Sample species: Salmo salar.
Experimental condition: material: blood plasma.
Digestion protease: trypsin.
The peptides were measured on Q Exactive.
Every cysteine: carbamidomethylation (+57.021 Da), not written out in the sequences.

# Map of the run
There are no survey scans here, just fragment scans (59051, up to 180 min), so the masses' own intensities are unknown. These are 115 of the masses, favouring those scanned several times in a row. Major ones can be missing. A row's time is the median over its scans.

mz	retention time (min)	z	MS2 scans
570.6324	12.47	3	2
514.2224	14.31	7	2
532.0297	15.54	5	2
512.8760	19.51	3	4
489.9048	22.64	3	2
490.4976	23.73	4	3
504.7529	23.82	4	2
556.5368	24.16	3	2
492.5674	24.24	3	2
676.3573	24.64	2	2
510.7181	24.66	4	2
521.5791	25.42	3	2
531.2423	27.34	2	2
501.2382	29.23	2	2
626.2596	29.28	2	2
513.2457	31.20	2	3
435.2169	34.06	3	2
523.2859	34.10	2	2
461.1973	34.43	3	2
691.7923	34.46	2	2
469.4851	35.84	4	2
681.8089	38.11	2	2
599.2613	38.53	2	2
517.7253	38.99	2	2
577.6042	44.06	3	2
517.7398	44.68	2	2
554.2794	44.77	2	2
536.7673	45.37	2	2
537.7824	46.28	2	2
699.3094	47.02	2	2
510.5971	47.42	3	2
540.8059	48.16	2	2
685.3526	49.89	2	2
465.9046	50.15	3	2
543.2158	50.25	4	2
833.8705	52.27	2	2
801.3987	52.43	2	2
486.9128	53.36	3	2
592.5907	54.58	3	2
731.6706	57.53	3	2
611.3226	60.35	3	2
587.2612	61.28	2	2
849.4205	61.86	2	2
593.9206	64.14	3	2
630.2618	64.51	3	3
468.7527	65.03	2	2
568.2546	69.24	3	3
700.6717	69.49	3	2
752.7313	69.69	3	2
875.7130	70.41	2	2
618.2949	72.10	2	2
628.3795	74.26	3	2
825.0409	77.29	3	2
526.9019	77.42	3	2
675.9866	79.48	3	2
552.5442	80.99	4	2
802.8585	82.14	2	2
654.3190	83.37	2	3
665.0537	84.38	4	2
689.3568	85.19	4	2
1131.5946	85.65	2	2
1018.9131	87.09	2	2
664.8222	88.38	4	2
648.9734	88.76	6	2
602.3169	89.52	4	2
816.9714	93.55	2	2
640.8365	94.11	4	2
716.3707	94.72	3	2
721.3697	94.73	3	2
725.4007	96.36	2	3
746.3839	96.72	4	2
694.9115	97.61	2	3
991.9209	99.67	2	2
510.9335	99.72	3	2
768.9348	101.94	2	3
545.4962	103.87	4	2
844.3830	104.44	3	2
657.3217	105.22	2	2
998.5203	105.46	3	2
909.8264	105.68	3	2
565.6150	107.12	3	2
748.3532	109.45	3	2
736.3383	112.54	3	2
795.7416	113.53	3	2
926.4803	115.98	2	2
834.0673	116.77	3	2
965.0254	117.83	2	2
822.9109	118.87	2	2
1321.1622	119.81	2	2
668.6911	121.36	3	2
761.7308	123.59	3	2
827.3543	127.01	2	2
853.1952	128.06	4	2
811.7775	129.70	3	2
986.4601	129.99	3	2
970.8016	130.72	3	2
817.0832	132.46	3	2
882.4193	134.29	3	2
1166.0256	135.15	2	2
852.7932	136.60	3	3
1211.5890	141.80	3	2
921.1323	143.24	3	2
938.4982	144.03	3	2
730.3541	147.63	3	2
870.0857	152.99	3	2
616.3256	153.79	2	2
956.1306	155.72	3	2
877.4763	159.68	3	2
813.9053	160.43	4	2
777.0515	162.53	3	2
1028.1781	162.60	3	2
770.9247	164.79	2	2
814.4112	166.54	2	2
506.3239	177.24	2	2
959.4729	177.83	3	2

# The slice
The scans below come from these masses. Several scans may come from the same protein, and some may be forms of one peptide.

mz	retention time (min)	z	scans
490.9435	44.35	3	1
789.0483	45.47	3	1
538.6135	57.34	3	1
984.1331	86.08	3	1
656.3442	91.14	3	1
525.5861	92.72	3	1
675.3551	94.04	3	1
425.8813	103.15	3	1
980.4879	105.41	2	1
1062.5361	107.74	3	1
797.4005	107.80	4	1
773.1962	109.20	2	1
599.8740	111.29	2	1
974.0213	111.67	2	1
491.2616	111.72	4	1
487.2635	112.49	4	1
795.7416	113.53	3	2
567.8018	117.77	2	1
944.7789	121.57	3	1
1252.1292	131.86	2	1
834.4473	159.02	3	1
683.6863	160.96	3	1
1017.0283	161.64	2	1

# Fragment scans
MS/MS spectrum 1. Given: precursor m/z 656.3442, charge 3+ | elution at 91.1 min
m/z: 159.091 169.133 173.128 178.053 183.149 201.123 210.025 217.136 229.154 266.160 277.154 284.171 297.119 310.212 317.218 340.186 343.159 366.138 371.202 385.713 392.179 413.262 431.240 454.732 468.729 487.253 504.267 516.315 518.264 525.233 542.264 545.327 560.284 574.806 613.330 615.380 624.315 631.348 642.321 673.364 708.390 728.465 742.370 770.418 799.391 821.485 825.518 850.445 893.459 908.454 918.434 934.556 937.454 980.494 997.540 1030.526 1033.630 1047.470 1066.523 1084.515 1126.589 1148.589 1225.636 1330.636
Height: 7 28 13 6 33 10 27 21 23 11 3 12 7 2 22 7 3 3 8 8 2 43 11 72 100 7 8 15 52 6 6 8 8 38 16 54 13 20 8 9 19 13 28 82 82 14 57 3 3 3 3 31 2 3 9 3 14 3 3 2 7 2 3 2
Putative peptide: LSQGGALDVENIPLEFHK, probability 0.99
From: Heparin cofactor 2 (LOC106580206, A0A1S3NM66)
Identified fragments: a2 at 173.13 | b2 at 201.12 | y2-H2O at 266.16 | y2 at 284.17 | y6++ at 385.71 | y3 at 431.24 | y4-H2O at 542.26 | y4 at 560.28 | y10++ at 613.33 | y5 at 673.36 | b8 at 742.37 | y6 at 770.42 | y8 at 997.54 | b11-H2O at 1066.52 | b11 at 1084.52 | y9 at 1126.59

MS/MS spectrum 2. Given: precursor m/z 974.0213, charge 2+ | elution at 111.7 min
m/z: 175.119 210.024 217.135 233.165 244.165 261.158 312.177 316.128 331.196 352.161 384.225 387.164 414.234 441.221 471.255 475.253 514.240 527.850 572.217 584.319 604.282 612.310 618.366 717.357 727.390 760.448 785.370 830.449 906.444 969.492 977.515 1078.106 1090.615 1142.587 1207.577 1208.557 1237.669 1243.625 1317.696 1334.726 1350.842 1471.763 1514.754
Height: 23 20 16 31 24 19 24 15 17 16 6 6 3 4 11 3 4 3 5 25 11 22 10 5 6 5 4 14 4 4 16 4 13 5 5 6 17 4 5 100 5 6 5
Putative peptide: FIVDHPFLFLIYEHR via the M+1 peak, probability 0.99
From: Heparin cofactor 2 (LOC106580206, A0A1S3NM66)
Identified fragments: y1 at 175.12 | a2 at 233.17 | b2 at 261.16 | y2 at 312.18 | internal VDH at 352.16 | y3 at 441.22 | b4 at 475.25 | a5 at 584.32 | y4 at 604.28 | b5 at 612.31 | internal PFLFL at 618.37 | y5 at 717.36 | y11-H2O++ at 727.39 | y6 at 830.45 | y7 at 977.52 | y8 at 1090.62 | y9 at 1237.67 | y10-NH3 at 1317.70 | y10 at 1334.73 | y11 at 1471.76

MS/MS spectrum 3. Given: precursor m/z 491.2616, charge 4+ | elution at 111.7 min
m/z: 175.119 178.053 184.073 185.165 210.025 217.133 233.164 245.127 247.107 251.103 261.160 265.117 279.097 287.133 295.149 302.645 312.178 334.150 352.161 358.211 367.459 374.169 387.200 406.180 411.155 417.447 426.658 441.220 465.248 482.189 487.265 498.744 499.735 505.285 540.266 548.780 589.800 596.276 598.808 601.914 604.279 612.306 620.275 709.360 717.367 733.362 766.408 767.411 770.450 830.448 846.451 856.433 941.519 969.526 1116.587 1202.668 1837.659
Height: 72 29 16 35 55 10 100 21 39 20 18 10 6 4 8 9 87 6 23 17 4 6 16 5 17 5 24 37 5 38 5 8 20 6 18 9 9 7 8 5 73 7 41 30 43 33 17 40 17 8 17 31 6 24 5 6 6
Putative peptide: not identified

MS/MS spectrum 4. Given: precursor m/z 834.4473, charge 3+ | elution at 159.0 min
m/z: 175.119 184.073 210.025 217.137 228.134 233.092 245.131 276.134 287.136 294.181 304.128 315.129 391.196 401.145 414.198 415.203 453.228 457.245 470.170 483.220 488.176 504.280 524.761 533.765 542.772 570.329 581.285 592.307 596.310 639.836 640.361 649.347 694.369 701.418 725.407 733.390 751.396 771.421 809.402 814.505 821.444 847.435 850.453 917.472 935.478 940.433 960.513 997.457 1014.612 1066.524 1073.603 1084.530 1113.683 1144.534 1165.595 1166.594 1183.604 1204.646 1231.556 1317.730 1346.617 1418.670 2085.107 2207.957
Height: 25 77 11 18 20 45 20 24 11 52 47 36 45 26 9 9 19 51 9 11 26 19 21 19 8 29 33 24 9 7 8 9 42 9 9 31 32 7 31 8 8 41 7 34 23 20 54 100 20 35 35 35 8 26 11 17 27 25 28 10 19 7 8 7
Putative peptide: EPLKSVDPSMVLMLLNYLYFK via the M+1 peak, probability 0.99
From: Heparin cofactor 2 (LOC106580206, A0A1S3NM66)
Identified fragments: y2 at 294.18 | internal LNY at 391.20 | internal PSMV at 415.20 | y3 at 457.25 | internal LLNY at 504.28 | b10-H2O++ at 533.77 | b10++ at 542.77 | y4 at 570.33 | b11++ at 592.31 | b12-H2O++ at 639.84 | y5 at 733.39 | b7-H2O at 751.40 | y6 at 847.44 | b9-H2O at 935.48 | y7 at 960.51 | b10-H2O at 1066.52 | y8 at 1073.60 | b10 at 1084.53 | b11-H2O at 1165.60 | b11-H2O isotope at 1166.59 | b11 at 1183.60 | y9 at 1204.65 | y10 at 1317.73

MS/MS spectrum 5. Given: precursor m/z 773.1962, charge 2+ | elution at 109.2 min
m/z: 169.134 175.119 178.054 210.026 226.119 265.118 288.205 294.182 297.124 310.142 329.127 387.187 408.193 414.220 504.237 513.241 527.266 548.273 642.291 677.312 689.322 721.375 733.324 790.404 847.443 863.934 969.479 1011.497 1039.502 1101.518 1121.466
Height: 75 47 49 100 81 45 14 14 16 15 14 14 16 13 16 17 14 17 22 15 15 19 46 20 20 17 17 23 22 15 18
Putative peptide: no reliable match

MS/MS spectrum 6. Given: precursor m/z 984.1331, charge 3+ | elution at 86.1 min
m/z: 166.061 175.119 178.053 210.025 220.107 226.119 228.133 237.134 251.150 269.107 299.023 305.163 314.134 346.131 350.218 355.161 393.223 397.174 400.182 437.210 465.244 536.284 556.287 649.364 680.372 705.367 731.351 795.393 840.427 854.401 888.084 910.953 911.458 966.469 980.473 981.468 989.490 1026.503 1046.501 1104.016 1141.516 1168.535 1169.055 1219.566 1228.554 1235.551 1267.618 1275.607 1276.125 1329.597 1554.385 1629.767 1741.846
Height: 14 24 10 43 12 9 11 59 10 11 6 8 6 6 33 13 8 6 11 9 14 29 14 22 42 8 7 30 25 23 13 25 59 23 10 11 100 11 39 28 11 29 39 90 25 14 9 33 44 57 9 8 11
Putative peptide: unknown

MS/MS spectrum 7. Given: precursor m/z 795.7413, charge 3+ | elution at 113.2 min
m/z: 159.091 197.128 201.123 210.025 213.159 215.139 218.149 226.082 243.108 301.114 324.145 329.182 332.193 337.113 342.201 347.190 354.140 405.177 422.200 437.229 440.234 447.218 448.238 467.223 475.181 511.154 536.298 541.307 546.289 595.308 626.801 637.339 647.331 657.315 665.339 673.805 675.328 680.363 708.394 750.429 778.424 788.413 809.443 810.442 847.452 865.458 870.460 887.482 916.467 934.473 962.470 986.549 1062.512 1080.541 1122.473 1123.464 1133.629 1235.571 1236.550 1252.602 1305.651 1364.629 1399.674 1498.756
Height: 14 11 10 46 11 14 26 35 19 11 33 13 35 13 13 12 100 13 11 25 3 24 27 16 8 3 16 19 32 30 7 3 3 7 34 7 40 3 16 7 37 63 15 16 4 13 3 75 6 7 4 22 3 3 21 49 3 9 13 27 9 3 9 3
Putative peptide: WHLVEISSQGDFVVLEVDGQK, probability 0.99
From: Sex hormone-binding globulin (shbg, A0A1S3N6W1)
Identified fragments: imm(W) at 159.09 | internal IS at 201.12 | internal LV at 213.16 | internal QGD at 301.11 | b2 at 324.15 | y3 at 332.19 | internal LVE at 342.20 | b3 at 437.23 | y4 at 447.22 | b4 at 536.30 | y5 at 546.29 | b11++ at 626.80 | b5-H2O at 647.33 | y6-H2O at 657.32 | b5 at 665.34 | y6 at 675.33 | a6 at 750.43 | b6 at 778.42 | y7 at 788.41 | b7-H2O at 847.45 | b7 at 865.46 | y8-NH3 at 870.46 | y8 at 887.48 | y17-H2O++ at 916.47 | b8-H2O at 934.47 | y9 at 986.55 | b9 at 1080.54 | y10 at 1133.63 | b11-NH3 at 1235.57 | b11 at 1252.60 | y12 at 1305.65 | b12 at 1399.67

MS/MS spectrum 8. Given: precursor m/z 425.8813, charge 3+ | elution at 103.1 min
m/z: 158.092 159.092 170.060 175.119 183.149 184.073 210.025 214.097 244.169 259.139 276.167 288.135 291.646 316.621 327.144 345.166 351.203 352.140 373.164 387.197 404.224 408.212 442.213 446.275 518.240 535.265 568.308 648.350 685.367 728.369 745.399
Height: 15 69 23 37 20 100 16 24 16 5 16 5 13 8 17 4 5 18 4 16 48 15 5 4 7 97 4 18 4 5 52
Putative peptide: GTWWPLMQTR, probability 0.99
From: Sex hormone-binding globulin (shbg, A0A1S3N6W1)
Identified fragments: y1-NH3 at 158.09 | imm(W) at 159.09 | y1 at 175.12 | y2-NH3 at 259.14 | y2 at 276.17 | internal TW at 288.14 | b3-H2O at 327.14 | internal WW at 373.16 | y3-NH3 at 387.20 | y3 at 404.22 | y4-NH3 at 518.24 | y4 at 535.27 | y5 at 648.35 | y6-NH3 at 728.37 | y6 at 745.40

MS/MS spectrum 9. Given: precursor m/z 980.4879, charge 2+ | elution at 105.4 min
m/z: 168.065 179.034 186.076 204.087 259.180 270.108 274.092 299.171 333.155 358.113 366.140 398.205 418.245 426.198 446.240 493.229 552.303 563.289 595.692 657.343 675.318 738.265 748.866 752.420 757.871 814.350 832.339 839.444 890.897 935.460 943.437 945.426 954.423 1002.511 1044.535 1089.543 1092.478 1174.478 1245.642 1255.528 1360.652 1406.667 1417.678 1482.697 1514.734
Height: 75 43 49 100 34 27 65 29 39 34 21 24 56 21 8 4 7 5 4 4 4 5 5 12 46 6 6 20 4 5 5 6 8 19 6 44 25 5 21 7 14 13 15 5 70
Putative peptide: AFGGLPGDGVSYSSIEYLK, probability 0.99
From: Sex hormone-binding globulin (shbg, A0A1S3N6W1)
Identified fragments: internal PGD at 270.11 | b4 at 333.16 | a5 at 418.25 | internal PGDGV at 426.20 | b5 at 446.24 | internal SIEY at 493.23 | y4 at 552.30 | y14-H2O++ at 748.87 | y6 at 752.42 | y14++ at 757.87 | y7 at 839.44 | y8 at 1002.51 | y9 at 1089.54 | y11 at 1245.64 | y12 at 1360.65 | y13 at 1417.68 | y14 at 1514.73

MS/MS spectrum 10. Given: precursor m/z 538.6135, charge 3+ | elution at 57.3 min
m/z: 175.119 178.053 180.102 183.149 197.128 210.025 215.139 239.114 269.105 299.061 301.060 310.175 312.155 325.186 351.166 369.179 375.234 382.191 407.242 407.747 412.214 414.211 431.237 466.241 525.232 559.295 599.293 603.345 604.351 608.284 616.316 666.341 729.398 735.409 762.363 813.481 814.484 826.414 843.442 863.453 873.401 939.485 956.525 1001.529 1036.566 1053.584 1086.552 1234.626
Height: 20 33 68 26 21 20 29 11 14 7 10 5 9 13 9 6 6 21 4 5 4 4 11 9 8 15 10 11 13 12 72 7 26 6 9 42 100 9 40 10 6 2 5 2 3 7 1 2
Putative peptide: EISGSSPINLGQQQR, probability 0.99
From: Sex hormone-binding globulin (shbg, A0A1S3N6W1)
Identified fragments: y1 at 175.12 | a2 at 215.14 | b3-H2O at 312.16 | internal PIN at 325.19 | b4-H2O at 369.18 | y3-NH3 at 414.21 | y3 at 431.24 | y4 at 559.30 | y5-NH3 at 599.29 | y5 at 616.32 | y6 at 729.40 | y7-NH3 at 826.41 | y7 at 843.44 | y8 at 956.53 | y9 at 1053.58

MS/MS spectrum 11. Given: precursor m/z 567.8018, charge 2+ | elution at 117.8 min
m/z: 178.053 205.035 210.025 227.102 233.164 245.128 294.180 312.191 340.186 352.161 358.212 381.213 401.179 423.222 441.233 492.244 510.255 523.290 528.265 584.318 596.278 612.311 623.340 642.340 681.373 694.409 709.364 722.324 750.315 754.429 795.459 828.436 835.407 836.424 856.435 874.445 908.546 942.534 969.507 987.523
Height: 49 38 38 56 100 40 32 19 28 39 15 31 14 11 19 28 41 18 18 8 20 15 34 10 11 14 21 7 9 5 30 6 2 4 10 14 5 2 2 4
Putative peptide: FIVDHPFLF, probability 0.90
From: Heparin cofactor 2 (LOC106580206, A0A1S3NM66)
Identified fragments: a2 at 233.16 | internal VDH at 352.16 | internal PFL at 358.21 | y4 at 523.29 | a5 at 584.32 | b5 at 612.31 | a6 at 681.37 | b6 at 709.36 | a7 at 828.44 | b7 at 856.44 | y7 at 874.45 | b8 at 969.51 | y8 at 987.52

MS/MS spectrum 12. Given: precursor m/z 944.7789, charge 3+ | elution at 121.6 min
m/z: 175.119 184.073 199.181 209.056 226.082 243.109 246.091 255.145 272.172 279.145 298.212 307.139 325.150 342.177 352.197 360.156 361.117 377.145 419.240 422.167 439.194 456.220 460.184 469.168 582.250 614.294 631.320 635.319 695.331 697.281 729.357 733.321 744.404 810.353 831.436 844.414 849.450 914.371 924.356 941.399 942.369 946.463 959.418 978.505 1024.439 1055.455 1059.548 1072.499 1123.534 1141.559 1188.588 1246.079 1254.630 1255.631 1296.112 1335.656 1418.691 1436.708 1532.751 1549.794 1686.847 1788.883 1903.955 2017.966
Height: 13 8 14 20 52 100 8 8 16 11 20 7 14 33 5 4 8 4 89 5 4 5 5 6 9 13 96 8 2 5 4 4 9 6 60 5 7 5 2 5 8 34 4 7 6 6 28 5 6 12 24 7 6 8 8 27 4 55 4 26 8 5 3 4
Putative peptide: NQVNMDIDDTHLTFEIDSIPDFPR, probability 0.99
From: Sex hormone-binding globulin (shbg, A0A1S3N6W1)
Identified fragments: y1 at 175.12 | b2-NH3 at 226.08 | b2 at 243.11 | internal NM at 246.09 | y2-NH3 at 255.15 | y2 at 272.17 | b3-NH3 at 325.15 | b3 at 342.18 | internal THL at 352.20 | internal MDI at 360.16 | internal NMD at 361.12 | y3 at 419.24 | b4-NH3 at 439.19 | b4 at 456.22 | internal VNMD at 460.18 | internal DDTH at 469.17 | y5-NH3 at 614.29 | y5 at 631.32 | y6 at 744.40 | y7 at 831.44 | y8 at 946.46 | y9 at 1059.55 | y19++ at 1123.53 | y10 at 1188.59 | y21++ at 1246.08 | y11 at 1335.66 | y12-H2O at 1418.69 | y12 at 1436.71 | y13-NH3 at 1532.75 | y13 at 1549.79 | y14 at 1686.85 | y17 at 2017.97

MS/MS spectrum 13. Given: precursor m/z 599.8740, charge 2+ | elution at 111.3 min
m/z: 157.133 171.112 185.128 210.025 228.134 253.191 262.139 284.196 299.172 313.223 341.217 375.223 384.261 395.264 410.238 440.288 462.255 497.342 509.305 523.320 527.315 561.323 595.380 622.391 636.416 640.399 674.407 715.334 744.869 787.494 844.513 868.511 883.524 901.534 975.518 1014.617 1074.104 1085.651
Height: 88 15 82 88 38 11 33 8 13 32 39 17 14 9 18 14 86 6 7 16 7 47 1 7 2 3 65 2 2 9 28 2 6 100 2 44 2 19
Putative peptide: LALGGILVSLDK, probability 0.99
From: Sex hormone-binding globulin (shbg, A0A1S3N6W1)
Identified fragments: a2 at 157.13 | internal LG at 171.11 | b2 at 185.13 | internal LGG at 228.13 | y2 at 262.14 | internal GIL at 284.20 | internal ALGG at 299.17 | internal LGGI at 341.22 | y3 at 375.22 | y4 at 462.26 | y5 at 561.32 | y6 at 674.41 | y7 at 787.49 | y8 at 844.51 | y9-H2O at 883.52 | y9 at 901.53 | y10 at 1014.62 | y11 at 1085.65

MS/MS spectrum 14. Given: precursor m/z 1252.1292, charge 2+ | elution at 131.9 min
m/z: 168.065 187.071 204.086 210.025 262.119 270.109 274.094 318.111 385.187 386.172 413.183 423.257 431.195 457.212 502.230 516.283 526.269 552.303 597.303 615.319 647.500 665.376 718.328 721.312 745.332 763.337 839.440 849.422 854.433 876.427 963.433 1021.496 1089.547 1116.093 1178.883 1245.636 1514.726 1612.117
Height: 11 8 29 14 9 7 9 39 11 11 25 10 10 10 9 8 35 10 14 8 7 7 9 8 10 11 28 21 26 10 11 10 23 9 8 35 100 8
Compared with scan 9, the neutral mass is about 543.28 Da heavier. The peaks in common include scan 9's y4, y7, y9, y11 and y14. Moved by the same mass: that scan's b4 to 876.43 (b9 here).
Putative peptide: EGMILAFGGLPGDGVSYSSIEYLK, probability 0.99
From: Sex hormone-binding globulin (shbg, A0A1S3N6W1)
Identified fragments: b2 at 187.07 | internal FGG at 262.12 | internal PGD at 270.11 | b3 at 318.11 | b4-H2O at 413.18 | y3 at 423.26 | b4 at 431.20 | b5-H2O at 526.27 | y4 at 552.30 | b6-H2O at 597.30 | b6 at 615.32 | y5 at 665.38 | y7 at 839.44 | b9 at 876.43 | y9 at 1089.55 | y11 at 1245.64 | y14 at 1514.73

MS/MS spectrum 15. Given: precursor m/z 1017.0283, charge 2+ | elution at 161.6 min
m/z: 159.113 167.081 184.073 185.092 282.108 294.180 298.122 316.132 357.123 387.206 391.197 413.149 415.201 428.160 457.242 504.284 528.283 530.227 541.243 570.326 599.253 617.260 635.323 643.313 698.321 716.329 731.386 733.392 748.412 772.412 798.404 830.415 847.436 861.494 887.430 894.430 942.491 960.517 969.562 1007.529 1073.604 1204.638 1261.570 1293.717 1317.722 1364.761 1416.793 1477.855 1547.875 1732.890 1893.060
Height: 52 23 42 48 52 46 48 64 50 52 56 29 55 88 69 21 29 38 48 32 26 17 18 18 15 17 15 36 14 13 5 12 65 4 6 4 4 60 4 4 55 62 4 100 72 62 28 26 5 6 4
Putative peptide: SVDPSMVLMLLNYLYFK, probability 0.99
From: Heparin cofactor 2 (LOC106580206, A0A1S3NM66)
Identified fragments: a2 at 159.11 | y2 at 294.18 | internal PSM-H2O at 298.12 | internal PSM at 316.13 | internal LNY at 391.20 | internal PSMV at 415.20 | y3 at 457.24 | internal LLNY at 504.28 | internal PSMVL at 528.28 | y4 at 570.33 | b6-H2O at 599.25 | b6 at 617.26 | b7-H2O at 698.32 | b7 at 716.33 | y5 at 733.39 | y6-NH3 at 830.42 | y6 at 847.44 | y7 at 960.52 | y8 at 1073.60 | y9 at 1204.64 | y10 at 1317.72 | y11 at 1416.79

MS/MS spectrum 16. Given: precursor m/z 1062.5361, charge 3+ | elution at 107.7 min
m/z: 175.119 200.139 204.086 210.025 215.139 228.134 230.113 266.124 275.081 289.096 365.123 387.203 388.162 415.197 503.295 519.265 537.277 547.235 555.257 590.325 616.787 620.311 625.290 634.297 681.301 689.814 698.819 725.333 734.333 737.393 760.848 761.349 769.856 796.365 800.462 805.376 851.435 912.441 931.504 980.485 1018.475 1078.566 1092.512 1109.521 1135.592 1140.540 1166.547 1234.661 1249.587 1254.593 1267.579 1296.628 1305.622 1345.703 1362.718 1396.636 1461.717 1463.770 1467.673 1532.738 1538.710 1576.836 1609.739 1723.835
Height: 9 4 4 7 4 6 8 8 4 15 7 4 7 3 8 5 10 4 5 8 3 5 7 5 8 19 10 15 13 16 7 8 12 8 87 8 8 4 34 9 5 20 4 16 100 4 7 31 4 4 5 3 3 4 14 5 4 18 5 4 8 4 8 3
Putative peptide: HQGTITVNEEGTEAAALTQVGFMPLSSQIR, probability 0.99
From: Heparin cofactor 2 (LOC106580206, A0A1S3NM66)
Identified fragments: y1 at 175.12 | internal QV-CO at 200.14 | b4-NH3++ at 204.09 | internal TI at 215.14 | internal QV at 228.13 | internal TQ at 230.11 | b2 at 266.12 | y4 at 503.30 | b5-H2O at 519.27 | b5 at 537.28 | y5 at 590.33 | b6-H2O at 620.31 | b12-H2O++ at 625.29 | b12++ at 634.30 | b13-H2O++ at 689.81 | b13++ at 698.82 | b14-H2O++ at 725.33 | b14++ at 734.33 | b7 at 737.39 | b15-H2O++ at 760.85 | b15-NH3++ at 761.35 | b15++ at 769.86 | b16-H2O++ at 796.37 | y7 at 800.46 | b16++ at 805.38 | b8 at 851.44 | b18++ at 912.44 | y8 at 931.50 | b9 at 980.49 | y9 at 1078.57 | b10 at 1109.52 | y10 at 1135.59 | b11 at 1166.55 | y11 at 1234.66 | b12-H2O at 1249.59 | b12 at 1267.58 | y12-NH3 at 1345.70 | y12 at 1362.72 | b13 at 1396.64 | y13 at 1463.77 | b14 at 1467.67 | b15 at 1538.71 | y14 at 1576.84 | b16 at 1609.74

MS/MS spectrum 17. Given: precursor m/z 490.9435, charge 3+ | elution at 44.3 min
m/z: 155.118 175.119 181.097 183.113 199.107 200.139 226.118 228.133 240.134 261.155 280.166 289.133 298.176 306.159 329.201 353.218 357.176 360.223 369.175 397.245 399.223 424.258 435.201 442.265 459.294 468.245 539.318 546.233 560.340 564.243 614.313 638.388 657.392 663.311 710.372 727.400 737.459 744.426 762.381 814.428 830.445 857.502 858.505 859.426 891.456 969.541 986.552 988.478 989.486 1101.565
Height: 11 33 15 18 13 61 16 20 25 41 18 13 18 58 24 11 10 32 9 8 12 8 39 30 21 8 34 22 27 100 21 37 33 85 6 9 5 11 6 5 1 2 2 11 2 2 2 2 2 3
Putative peptide: NLEKEISPTVVNK, probability 0.99
From: Heparin cofactor 2 (LOC106580206, A0A1S3NM66)
Identified fragments: a2 at 200.14 | b2 at 228.13 | y2 at 261.16 | internal ISP-H2O at 280.17 | internal ISP at 298.18 | y6++ at 329.20 | b3 at 357.18 | y3 at 360.22 | internal PTVV at 397.25 | internal ISPT at 399.22 | y4-NH3 at 442.27 | y4 at 459.29 | b4-NH3 at 468.25 | y5 at 560.34 | b5 at 614.31 | y6 at 657.39 | b6-NH3 at 710.37 | b6 at 727.40 | y7 at 744.43 | b7 at 814.43 | y8 at 857.50 | y9 at 986.55

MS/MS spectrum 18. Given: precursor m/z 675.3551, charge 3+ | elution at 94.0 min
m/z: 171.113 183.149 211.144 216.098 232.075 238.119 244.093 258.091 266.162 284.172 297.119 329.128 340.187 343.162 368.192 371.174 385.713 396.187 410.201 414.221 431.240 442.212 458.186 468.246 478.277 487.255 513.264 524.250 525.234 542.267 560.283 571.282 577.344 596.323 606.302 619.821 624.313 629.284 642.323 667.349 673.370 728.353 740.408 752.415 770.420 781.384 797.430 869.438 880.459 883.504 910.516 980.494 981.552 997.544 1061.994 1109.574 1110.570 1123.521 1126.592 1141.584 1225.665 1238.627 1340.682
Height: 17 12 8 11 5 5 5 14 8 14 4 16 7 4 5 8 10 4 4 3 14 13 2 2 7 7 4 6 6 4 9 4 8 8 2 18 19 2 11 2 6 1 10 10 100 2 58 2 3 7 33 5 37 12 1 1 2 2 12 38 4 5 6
Compared with scan 1, the neutral mass is about 57.03 Da heavier. The peaks in common include scan 1's y2, y3, y4, y5, y6, y6++, y8 and y9.
Putative peptide: GLSQGGALDVENIPLEFHK, probability 0.99
From: Heparin cofactor 2 (LOC106580206, A0A1S3NM66)
Identified fragments: b2 at 171.11 | y2-H2O at 266.16 | y2 at 284.17 | internal PLE at 340.19 | internal VEN at 343.16 | b4-H2O at 368.19 | y6++ at 385.71 | y3 at 431.24 | internal DVEN at 458.19 | internal PLEF at 487.26 | y4-H2O at 542.27 | y4 at 560.28 | b7 at 571.28 | internal PLEFH at 624.31 | b8-NH3 at 667.35 | y5 at 673.37 | y6-H2O at 752.42 | y6 at 770.42 | b9-H2O at 781.38 | b10-H2O at 880.46 | y7 at 883.50 | y8 at 997.54 | y9-NH3 at 1109.57 | y9-NH3 isotope at 1110.57 | y9 at 1126.59 | y10 at 1225.67 | y11 at 1340.68

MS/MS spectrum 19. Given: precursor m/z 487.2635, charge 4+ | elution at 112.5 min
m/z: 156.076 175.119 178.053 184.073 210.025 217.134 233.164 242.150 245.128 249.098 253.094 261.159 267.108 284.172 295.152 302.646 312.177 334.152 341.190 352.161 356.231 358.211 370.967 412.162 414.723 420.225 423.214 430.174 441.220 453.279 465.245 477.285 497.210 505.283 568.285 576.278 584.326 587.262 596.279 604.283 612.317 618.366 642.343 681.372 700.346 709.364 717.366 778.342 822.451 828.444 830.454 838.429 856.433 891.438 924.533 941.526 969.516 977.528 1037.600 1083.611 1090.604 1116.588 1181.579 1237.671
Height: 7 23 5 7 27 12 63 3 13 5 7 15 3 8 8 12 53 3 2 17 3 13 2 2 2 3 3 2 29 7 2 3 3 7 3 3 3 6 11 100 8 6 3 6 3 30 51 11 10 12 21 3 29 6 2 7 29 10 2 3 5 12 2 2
Compared with scan 11, this peptide measures about 811.44 Da heavier. The peaks in common include scan 11's b5, b6, b7 and b8.
Putative peptide: FIVDHPFLFLIYEHR, probability 0.99
From: Heparin cofactor 2 (LOC106580206, A0A1S3NM66)
Identified fragments: y1 at 175.12 | internal PF-CO at 217.13 | a2 at 233.16 | internal PF at 245.13 | internal EH-H2O at 249.10 | internal DH at 253.09 | b2 at 261.16 | internal EH at 267.11 | y2-NH3 at 295.15 | y4++ at 302.65 | y2 at 312.18 | internal VDH at 352.16 | internal PFL at 358.21 | internal YEH-H2O at 412.16 | y3-H2O at 423.21 | internal YEH at 430.17 | y3 at 441.22 | internal IVDH at 465.25 | internal DHPF at 497.21 | internal PFLF at 505.28 | y4-NH3 at 587.26 | y4 at 604.28 | b5 at 612.32 | internal PFLFL at 618.37 | a6 at 681.37 | y5-NH3 at 700.35 | b6 at 709.36 | y5 at 717.37 | a7 at 828.44 | y6 at 830.45 | b7-H2O at 838.43 | b7 at 856.43 | a8 at 941.53 | b8 at 969.52 | y7 at 977.53 | y8 at 1090.60 | b9 at 1116.59 | y9 at 1237.67

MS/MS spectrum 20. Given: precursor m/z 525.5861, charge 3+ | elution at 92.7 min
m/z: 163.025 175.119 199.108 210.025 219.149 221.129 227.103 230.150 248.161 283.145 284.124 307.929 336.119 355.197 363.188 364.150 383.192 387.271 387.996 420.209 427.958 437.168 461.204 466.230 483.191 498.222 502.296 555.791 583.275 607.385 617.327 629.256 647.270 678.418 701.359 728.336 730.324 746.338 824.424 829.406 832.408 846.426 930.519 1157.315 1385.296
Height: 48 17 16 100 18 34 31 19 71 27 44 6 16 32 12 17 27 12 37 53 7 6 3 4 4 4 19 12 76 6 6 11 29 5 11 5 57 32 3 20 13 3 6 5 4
Putative peptide: TFDPEGVVFYGDTK, probability 0.99
From: Sex hormone-binding globulin (shbg, A0A1S3N6W1)
Identified fragments: a2 at 221.13 | y2-H2O at 230.15 | y2 at 248.16 | internal PEG at 284.12 | internal YGD at 336.12 | y3 at 363.19 | b3 at 364.15 | internal PEGV at 383.19 | y4 at 420.21 | internal YGDT at 437.17 | b4 at 461.20 | internal FYGD at 483.19 | y5 at 583.28 | b6-H2O at 629.26 | b6 at 647.27 | b7 at 746.34 | y7 at 829.41

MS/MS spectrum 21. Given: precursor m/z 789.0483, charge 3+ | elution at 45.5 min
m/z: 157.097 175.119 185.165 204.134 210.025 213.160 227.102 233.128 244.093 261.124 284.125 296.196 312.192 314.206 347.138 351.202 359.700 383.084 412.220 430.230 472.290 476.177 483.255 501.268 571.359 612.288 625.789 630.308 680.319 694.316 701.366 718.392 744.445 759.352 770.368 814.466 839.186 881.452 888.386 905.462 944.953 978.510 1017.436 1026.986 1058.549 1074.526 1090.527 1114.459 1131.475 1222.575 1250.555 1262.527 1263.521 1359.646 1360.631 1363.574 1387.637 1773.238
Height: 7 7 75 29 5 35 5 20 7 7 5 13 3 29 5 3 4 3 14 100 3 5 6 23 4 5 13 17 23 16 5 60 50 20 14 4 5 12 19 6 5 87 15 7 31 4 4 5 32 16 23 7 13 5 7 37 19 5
Putative peptide: GQQYHRPYGYHPYPLTMTR, probability 0.90
From: Alpha-2-macroglobulin (LOC106612537, A0ABM3FAY5)
Identified fragments: y1 at 175.12 | internal PLT at 312.19 | y6++ at 359.70 | b10++ at 625.79 | b11++ at 694.32 | y6-NH3 at 701.37 | y6 at 718.39 | b6 at 770.37 | y7 at 881.45 | y15++ at 944.95 | y8 at 978.51 | y17++ at 1090.53 | a10 at 1222.58 | b10 at 1250.56 | b11 at 1387.64

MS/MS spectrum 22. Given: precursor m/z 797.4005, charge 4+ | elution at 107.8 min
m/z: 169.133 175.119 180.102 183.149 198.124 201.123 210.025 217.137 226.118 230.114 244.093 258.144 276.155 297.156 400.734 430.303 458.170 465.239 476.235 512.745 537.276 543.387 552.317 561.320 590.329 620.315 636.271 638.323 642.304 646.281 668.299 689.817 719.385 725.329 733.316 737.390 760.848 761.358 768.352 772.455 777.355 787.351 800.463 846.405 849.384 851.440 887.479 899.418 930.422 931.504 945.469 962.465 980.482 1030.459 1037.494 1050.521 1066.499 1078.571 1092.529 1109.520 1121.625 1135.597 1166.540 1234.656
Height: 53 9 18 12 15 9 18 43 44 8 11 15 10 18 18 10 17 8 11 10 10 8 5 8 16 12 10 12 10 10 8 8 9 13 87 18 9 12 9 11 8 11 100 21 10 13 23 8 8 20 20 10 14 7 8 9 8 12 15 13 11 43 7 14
Putative peptide: HQGTITVNEEGTEAAALTQVGFMPLSSQIR via the M+1 peak, probability 0.75 or HQGTITVNEEGTEAAALTQ[+0.9840]VGFMPLSSQIR, probability 0.15
A deamidated peptide is hard to tell from a heavier isotope of the unmodified one.
From: Heparin cofactor 2 (LOC106580206, A0A1S3NM66)
Identified fragments (top candidate): y1 at 175.12 | y7++ at 400.73 | b5 at 537.28 | y5 at 590.33 | b6-H2O at 620.32 | b6 at 638.32 | b13-H2O++ at 689.82 | b7-H2O at 719.39 | b14-H2O++ at 725.33 | b7 at 737.39 | b15-H2O++ at 760.85 | b15-NH3++ at 761.36 | y7 at 800.46 | b8 at 851.44 | y8 at 931.50 | b9-H2O at 962.47 | b9 at 980.48 | y9 at 1078.57 | b10 at 1109.52 | y10 at 1135.60 | b11 at 1166.54 | y11 at 1234.66

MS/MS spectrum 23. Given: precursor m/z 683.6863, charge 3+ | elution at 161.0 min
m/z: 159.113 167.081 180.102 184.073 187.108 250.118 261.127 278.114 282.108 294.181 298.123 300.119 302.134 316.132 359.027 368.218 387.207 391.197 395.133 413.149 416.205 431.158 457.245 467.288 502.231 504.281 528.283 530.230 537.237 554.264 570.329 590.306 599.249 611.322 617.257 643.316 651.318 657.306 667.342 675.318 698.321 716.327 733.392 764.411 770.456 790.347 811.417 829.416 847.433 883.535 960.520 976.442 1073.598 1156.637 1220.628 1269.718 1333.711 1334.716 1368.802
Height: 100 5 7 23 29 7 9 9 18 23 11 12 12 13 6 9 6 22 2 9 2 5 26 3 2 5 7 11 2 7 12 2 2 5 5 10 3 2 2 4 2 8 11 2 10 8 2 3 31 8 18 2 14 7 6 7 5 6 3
Relative to scan 15, the neutral mass is about 16.00 Da heavier. Shared peaks include scan 15's b7, y2, y3, y4, y5, y6, y7 and y8. Shifted by that mass: scan 15's y9 to 1220.63, y10 to 1333.71.
Putative peptide: SVDPSMVLM[+15.9949]LLNYLYFK, probability 0.99
From: Heparin cofactor 2 (LOC106580206, A0A1S3NM66)
Identified fragments: a2 at 159.11 | b2 at 187.11 | internal NY-CO at 250.12 | internal LM[+15.9949] at 261.13 | internal NY at 278.11 | internal DPS-H2O at 282.11 | y2 at 294.18 | internal PSM-H2O at 298.12 | internal DPS at 300.12 | b3 at 302.13 | internal PSM at 316.13 | internal LNY at 391.20 | internal DPSM at 431.16 | y3 at 457.25 | internal LLNY at 504.28 | internal PSMVL at 528.28 | internal NYLY at 554.26 | y4 at 570.33 | b6-H2O at 599.25 | b6 at 617.26 | internal PSMVLM[+15.9949] at 675.32 | b7-H2O at 698.32 | b7 at 716.33 | y5 at 733.39 | b8 at 829.42 | y6 at 847.43 | y7 at 960.52 | b9 at 976.44 | y8 at 1073.60 | y9-CH4SO at 1156.64 | y9 at 1220.63 | y10-CH4SO at 1269.72 | y10 at 1333.71 | y10 isotope at 1334.72

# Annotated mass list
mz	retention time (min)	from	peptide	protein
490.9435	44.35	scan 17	NLEKEISPTVVNK	Heparin cofactor 2 (A0A1S3NM66)
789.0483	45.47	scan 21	GQQYHRPYGYHPYPLTMTR	Alpha-2-macroglobulin (A0ABM3FAY5)
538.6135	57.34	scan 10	EISGSSPINLGQQQR	shbg
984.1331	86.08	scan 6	not assigned	-
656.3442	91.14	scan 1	LSQGGALDVENIPLEFHK	Heparin cofactor 2 (A0A1S3NM66)
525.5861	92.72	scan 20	TFDPEGVVFYGDTK	shbg
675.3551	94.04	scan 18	GLSQGGALDVENIPLEFHK	Heparin cofactor 2 (A0A1S3NM66)
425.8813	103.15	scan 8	GTWWPLMQTR	shbg
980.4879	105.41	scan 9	AFGGLPGDGVSYSSIEYLK	shbg
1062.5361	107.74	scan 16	HQGTITVNEEGTEAAALTQVGFMPLSSQIR	Heparin cofactor 2 (A0A1S3NM66)
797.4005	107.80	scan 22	HQGTITVNEEGTEAAALTQVGFMPLSSQIR via the M+1 peak (uncertain)	Heparin cofactor 2 (A0A1S3NM66)
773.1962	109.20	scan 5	not assigned	-
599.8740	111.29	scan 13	LALGGILVSLDK	shbg
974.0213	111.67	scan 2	FIVDHPFLFLIYEHR via the M+1 peak	Heparin cofactor 2 (A0A1S3NM66)
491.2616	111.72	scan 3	not assigned	-
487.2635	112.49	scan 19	FIVDHPFLFLIYEHR	Heparin cofactor 2 (A0A1S3NM66)
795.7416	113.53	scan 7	WHLVEISSQGDFVVLEVDGQK	shbg
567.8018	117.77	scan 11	FIVDHPFLF	Heparin cofactor 2 (A0A1S3NM66)
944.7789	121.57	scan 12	NQVNMDIDDTHLTFEIDSIPDFPR	shbg
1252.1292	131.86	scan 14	EGMILAFGGLPGDGVSYSSIEYLK	shbg
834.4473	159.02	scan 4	EPLKSVDPSMVLMLLNYLYFK via the M+1 peak	Heparin cofactor 2 (A0A1S3NM66)
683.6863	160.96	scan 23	SVDPSMVLM[+15.9949]LLNYLYFK	Heparin cofactor 2 (A0A1S3NM66)
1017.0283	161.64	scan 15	SVDPSMVLMLLNYLYFK	Heparin cofactor 2 (A0A1S3NM66)

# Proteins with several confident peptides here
- Scans 1, 2, 4, 11, 15, 16, 17, 18, 19, 22 and 23: 8 peptides of Heparin cofactor 2 (LOC106580206, A0A1S3NM66). These scans cover residues 45-63, 290-310, 382-394 and 453-497 of its 513 residues.
- Scans 7, 8, 9, 10, 12, 13, 14 and 20: 8 peptides of Sex hormone-binding globulin (shbg, A0A1S3N6W1). These scans cover residues 35-59, 76-89, 128-148, 169-180, 313-336 and 340-363 of its 397 residues.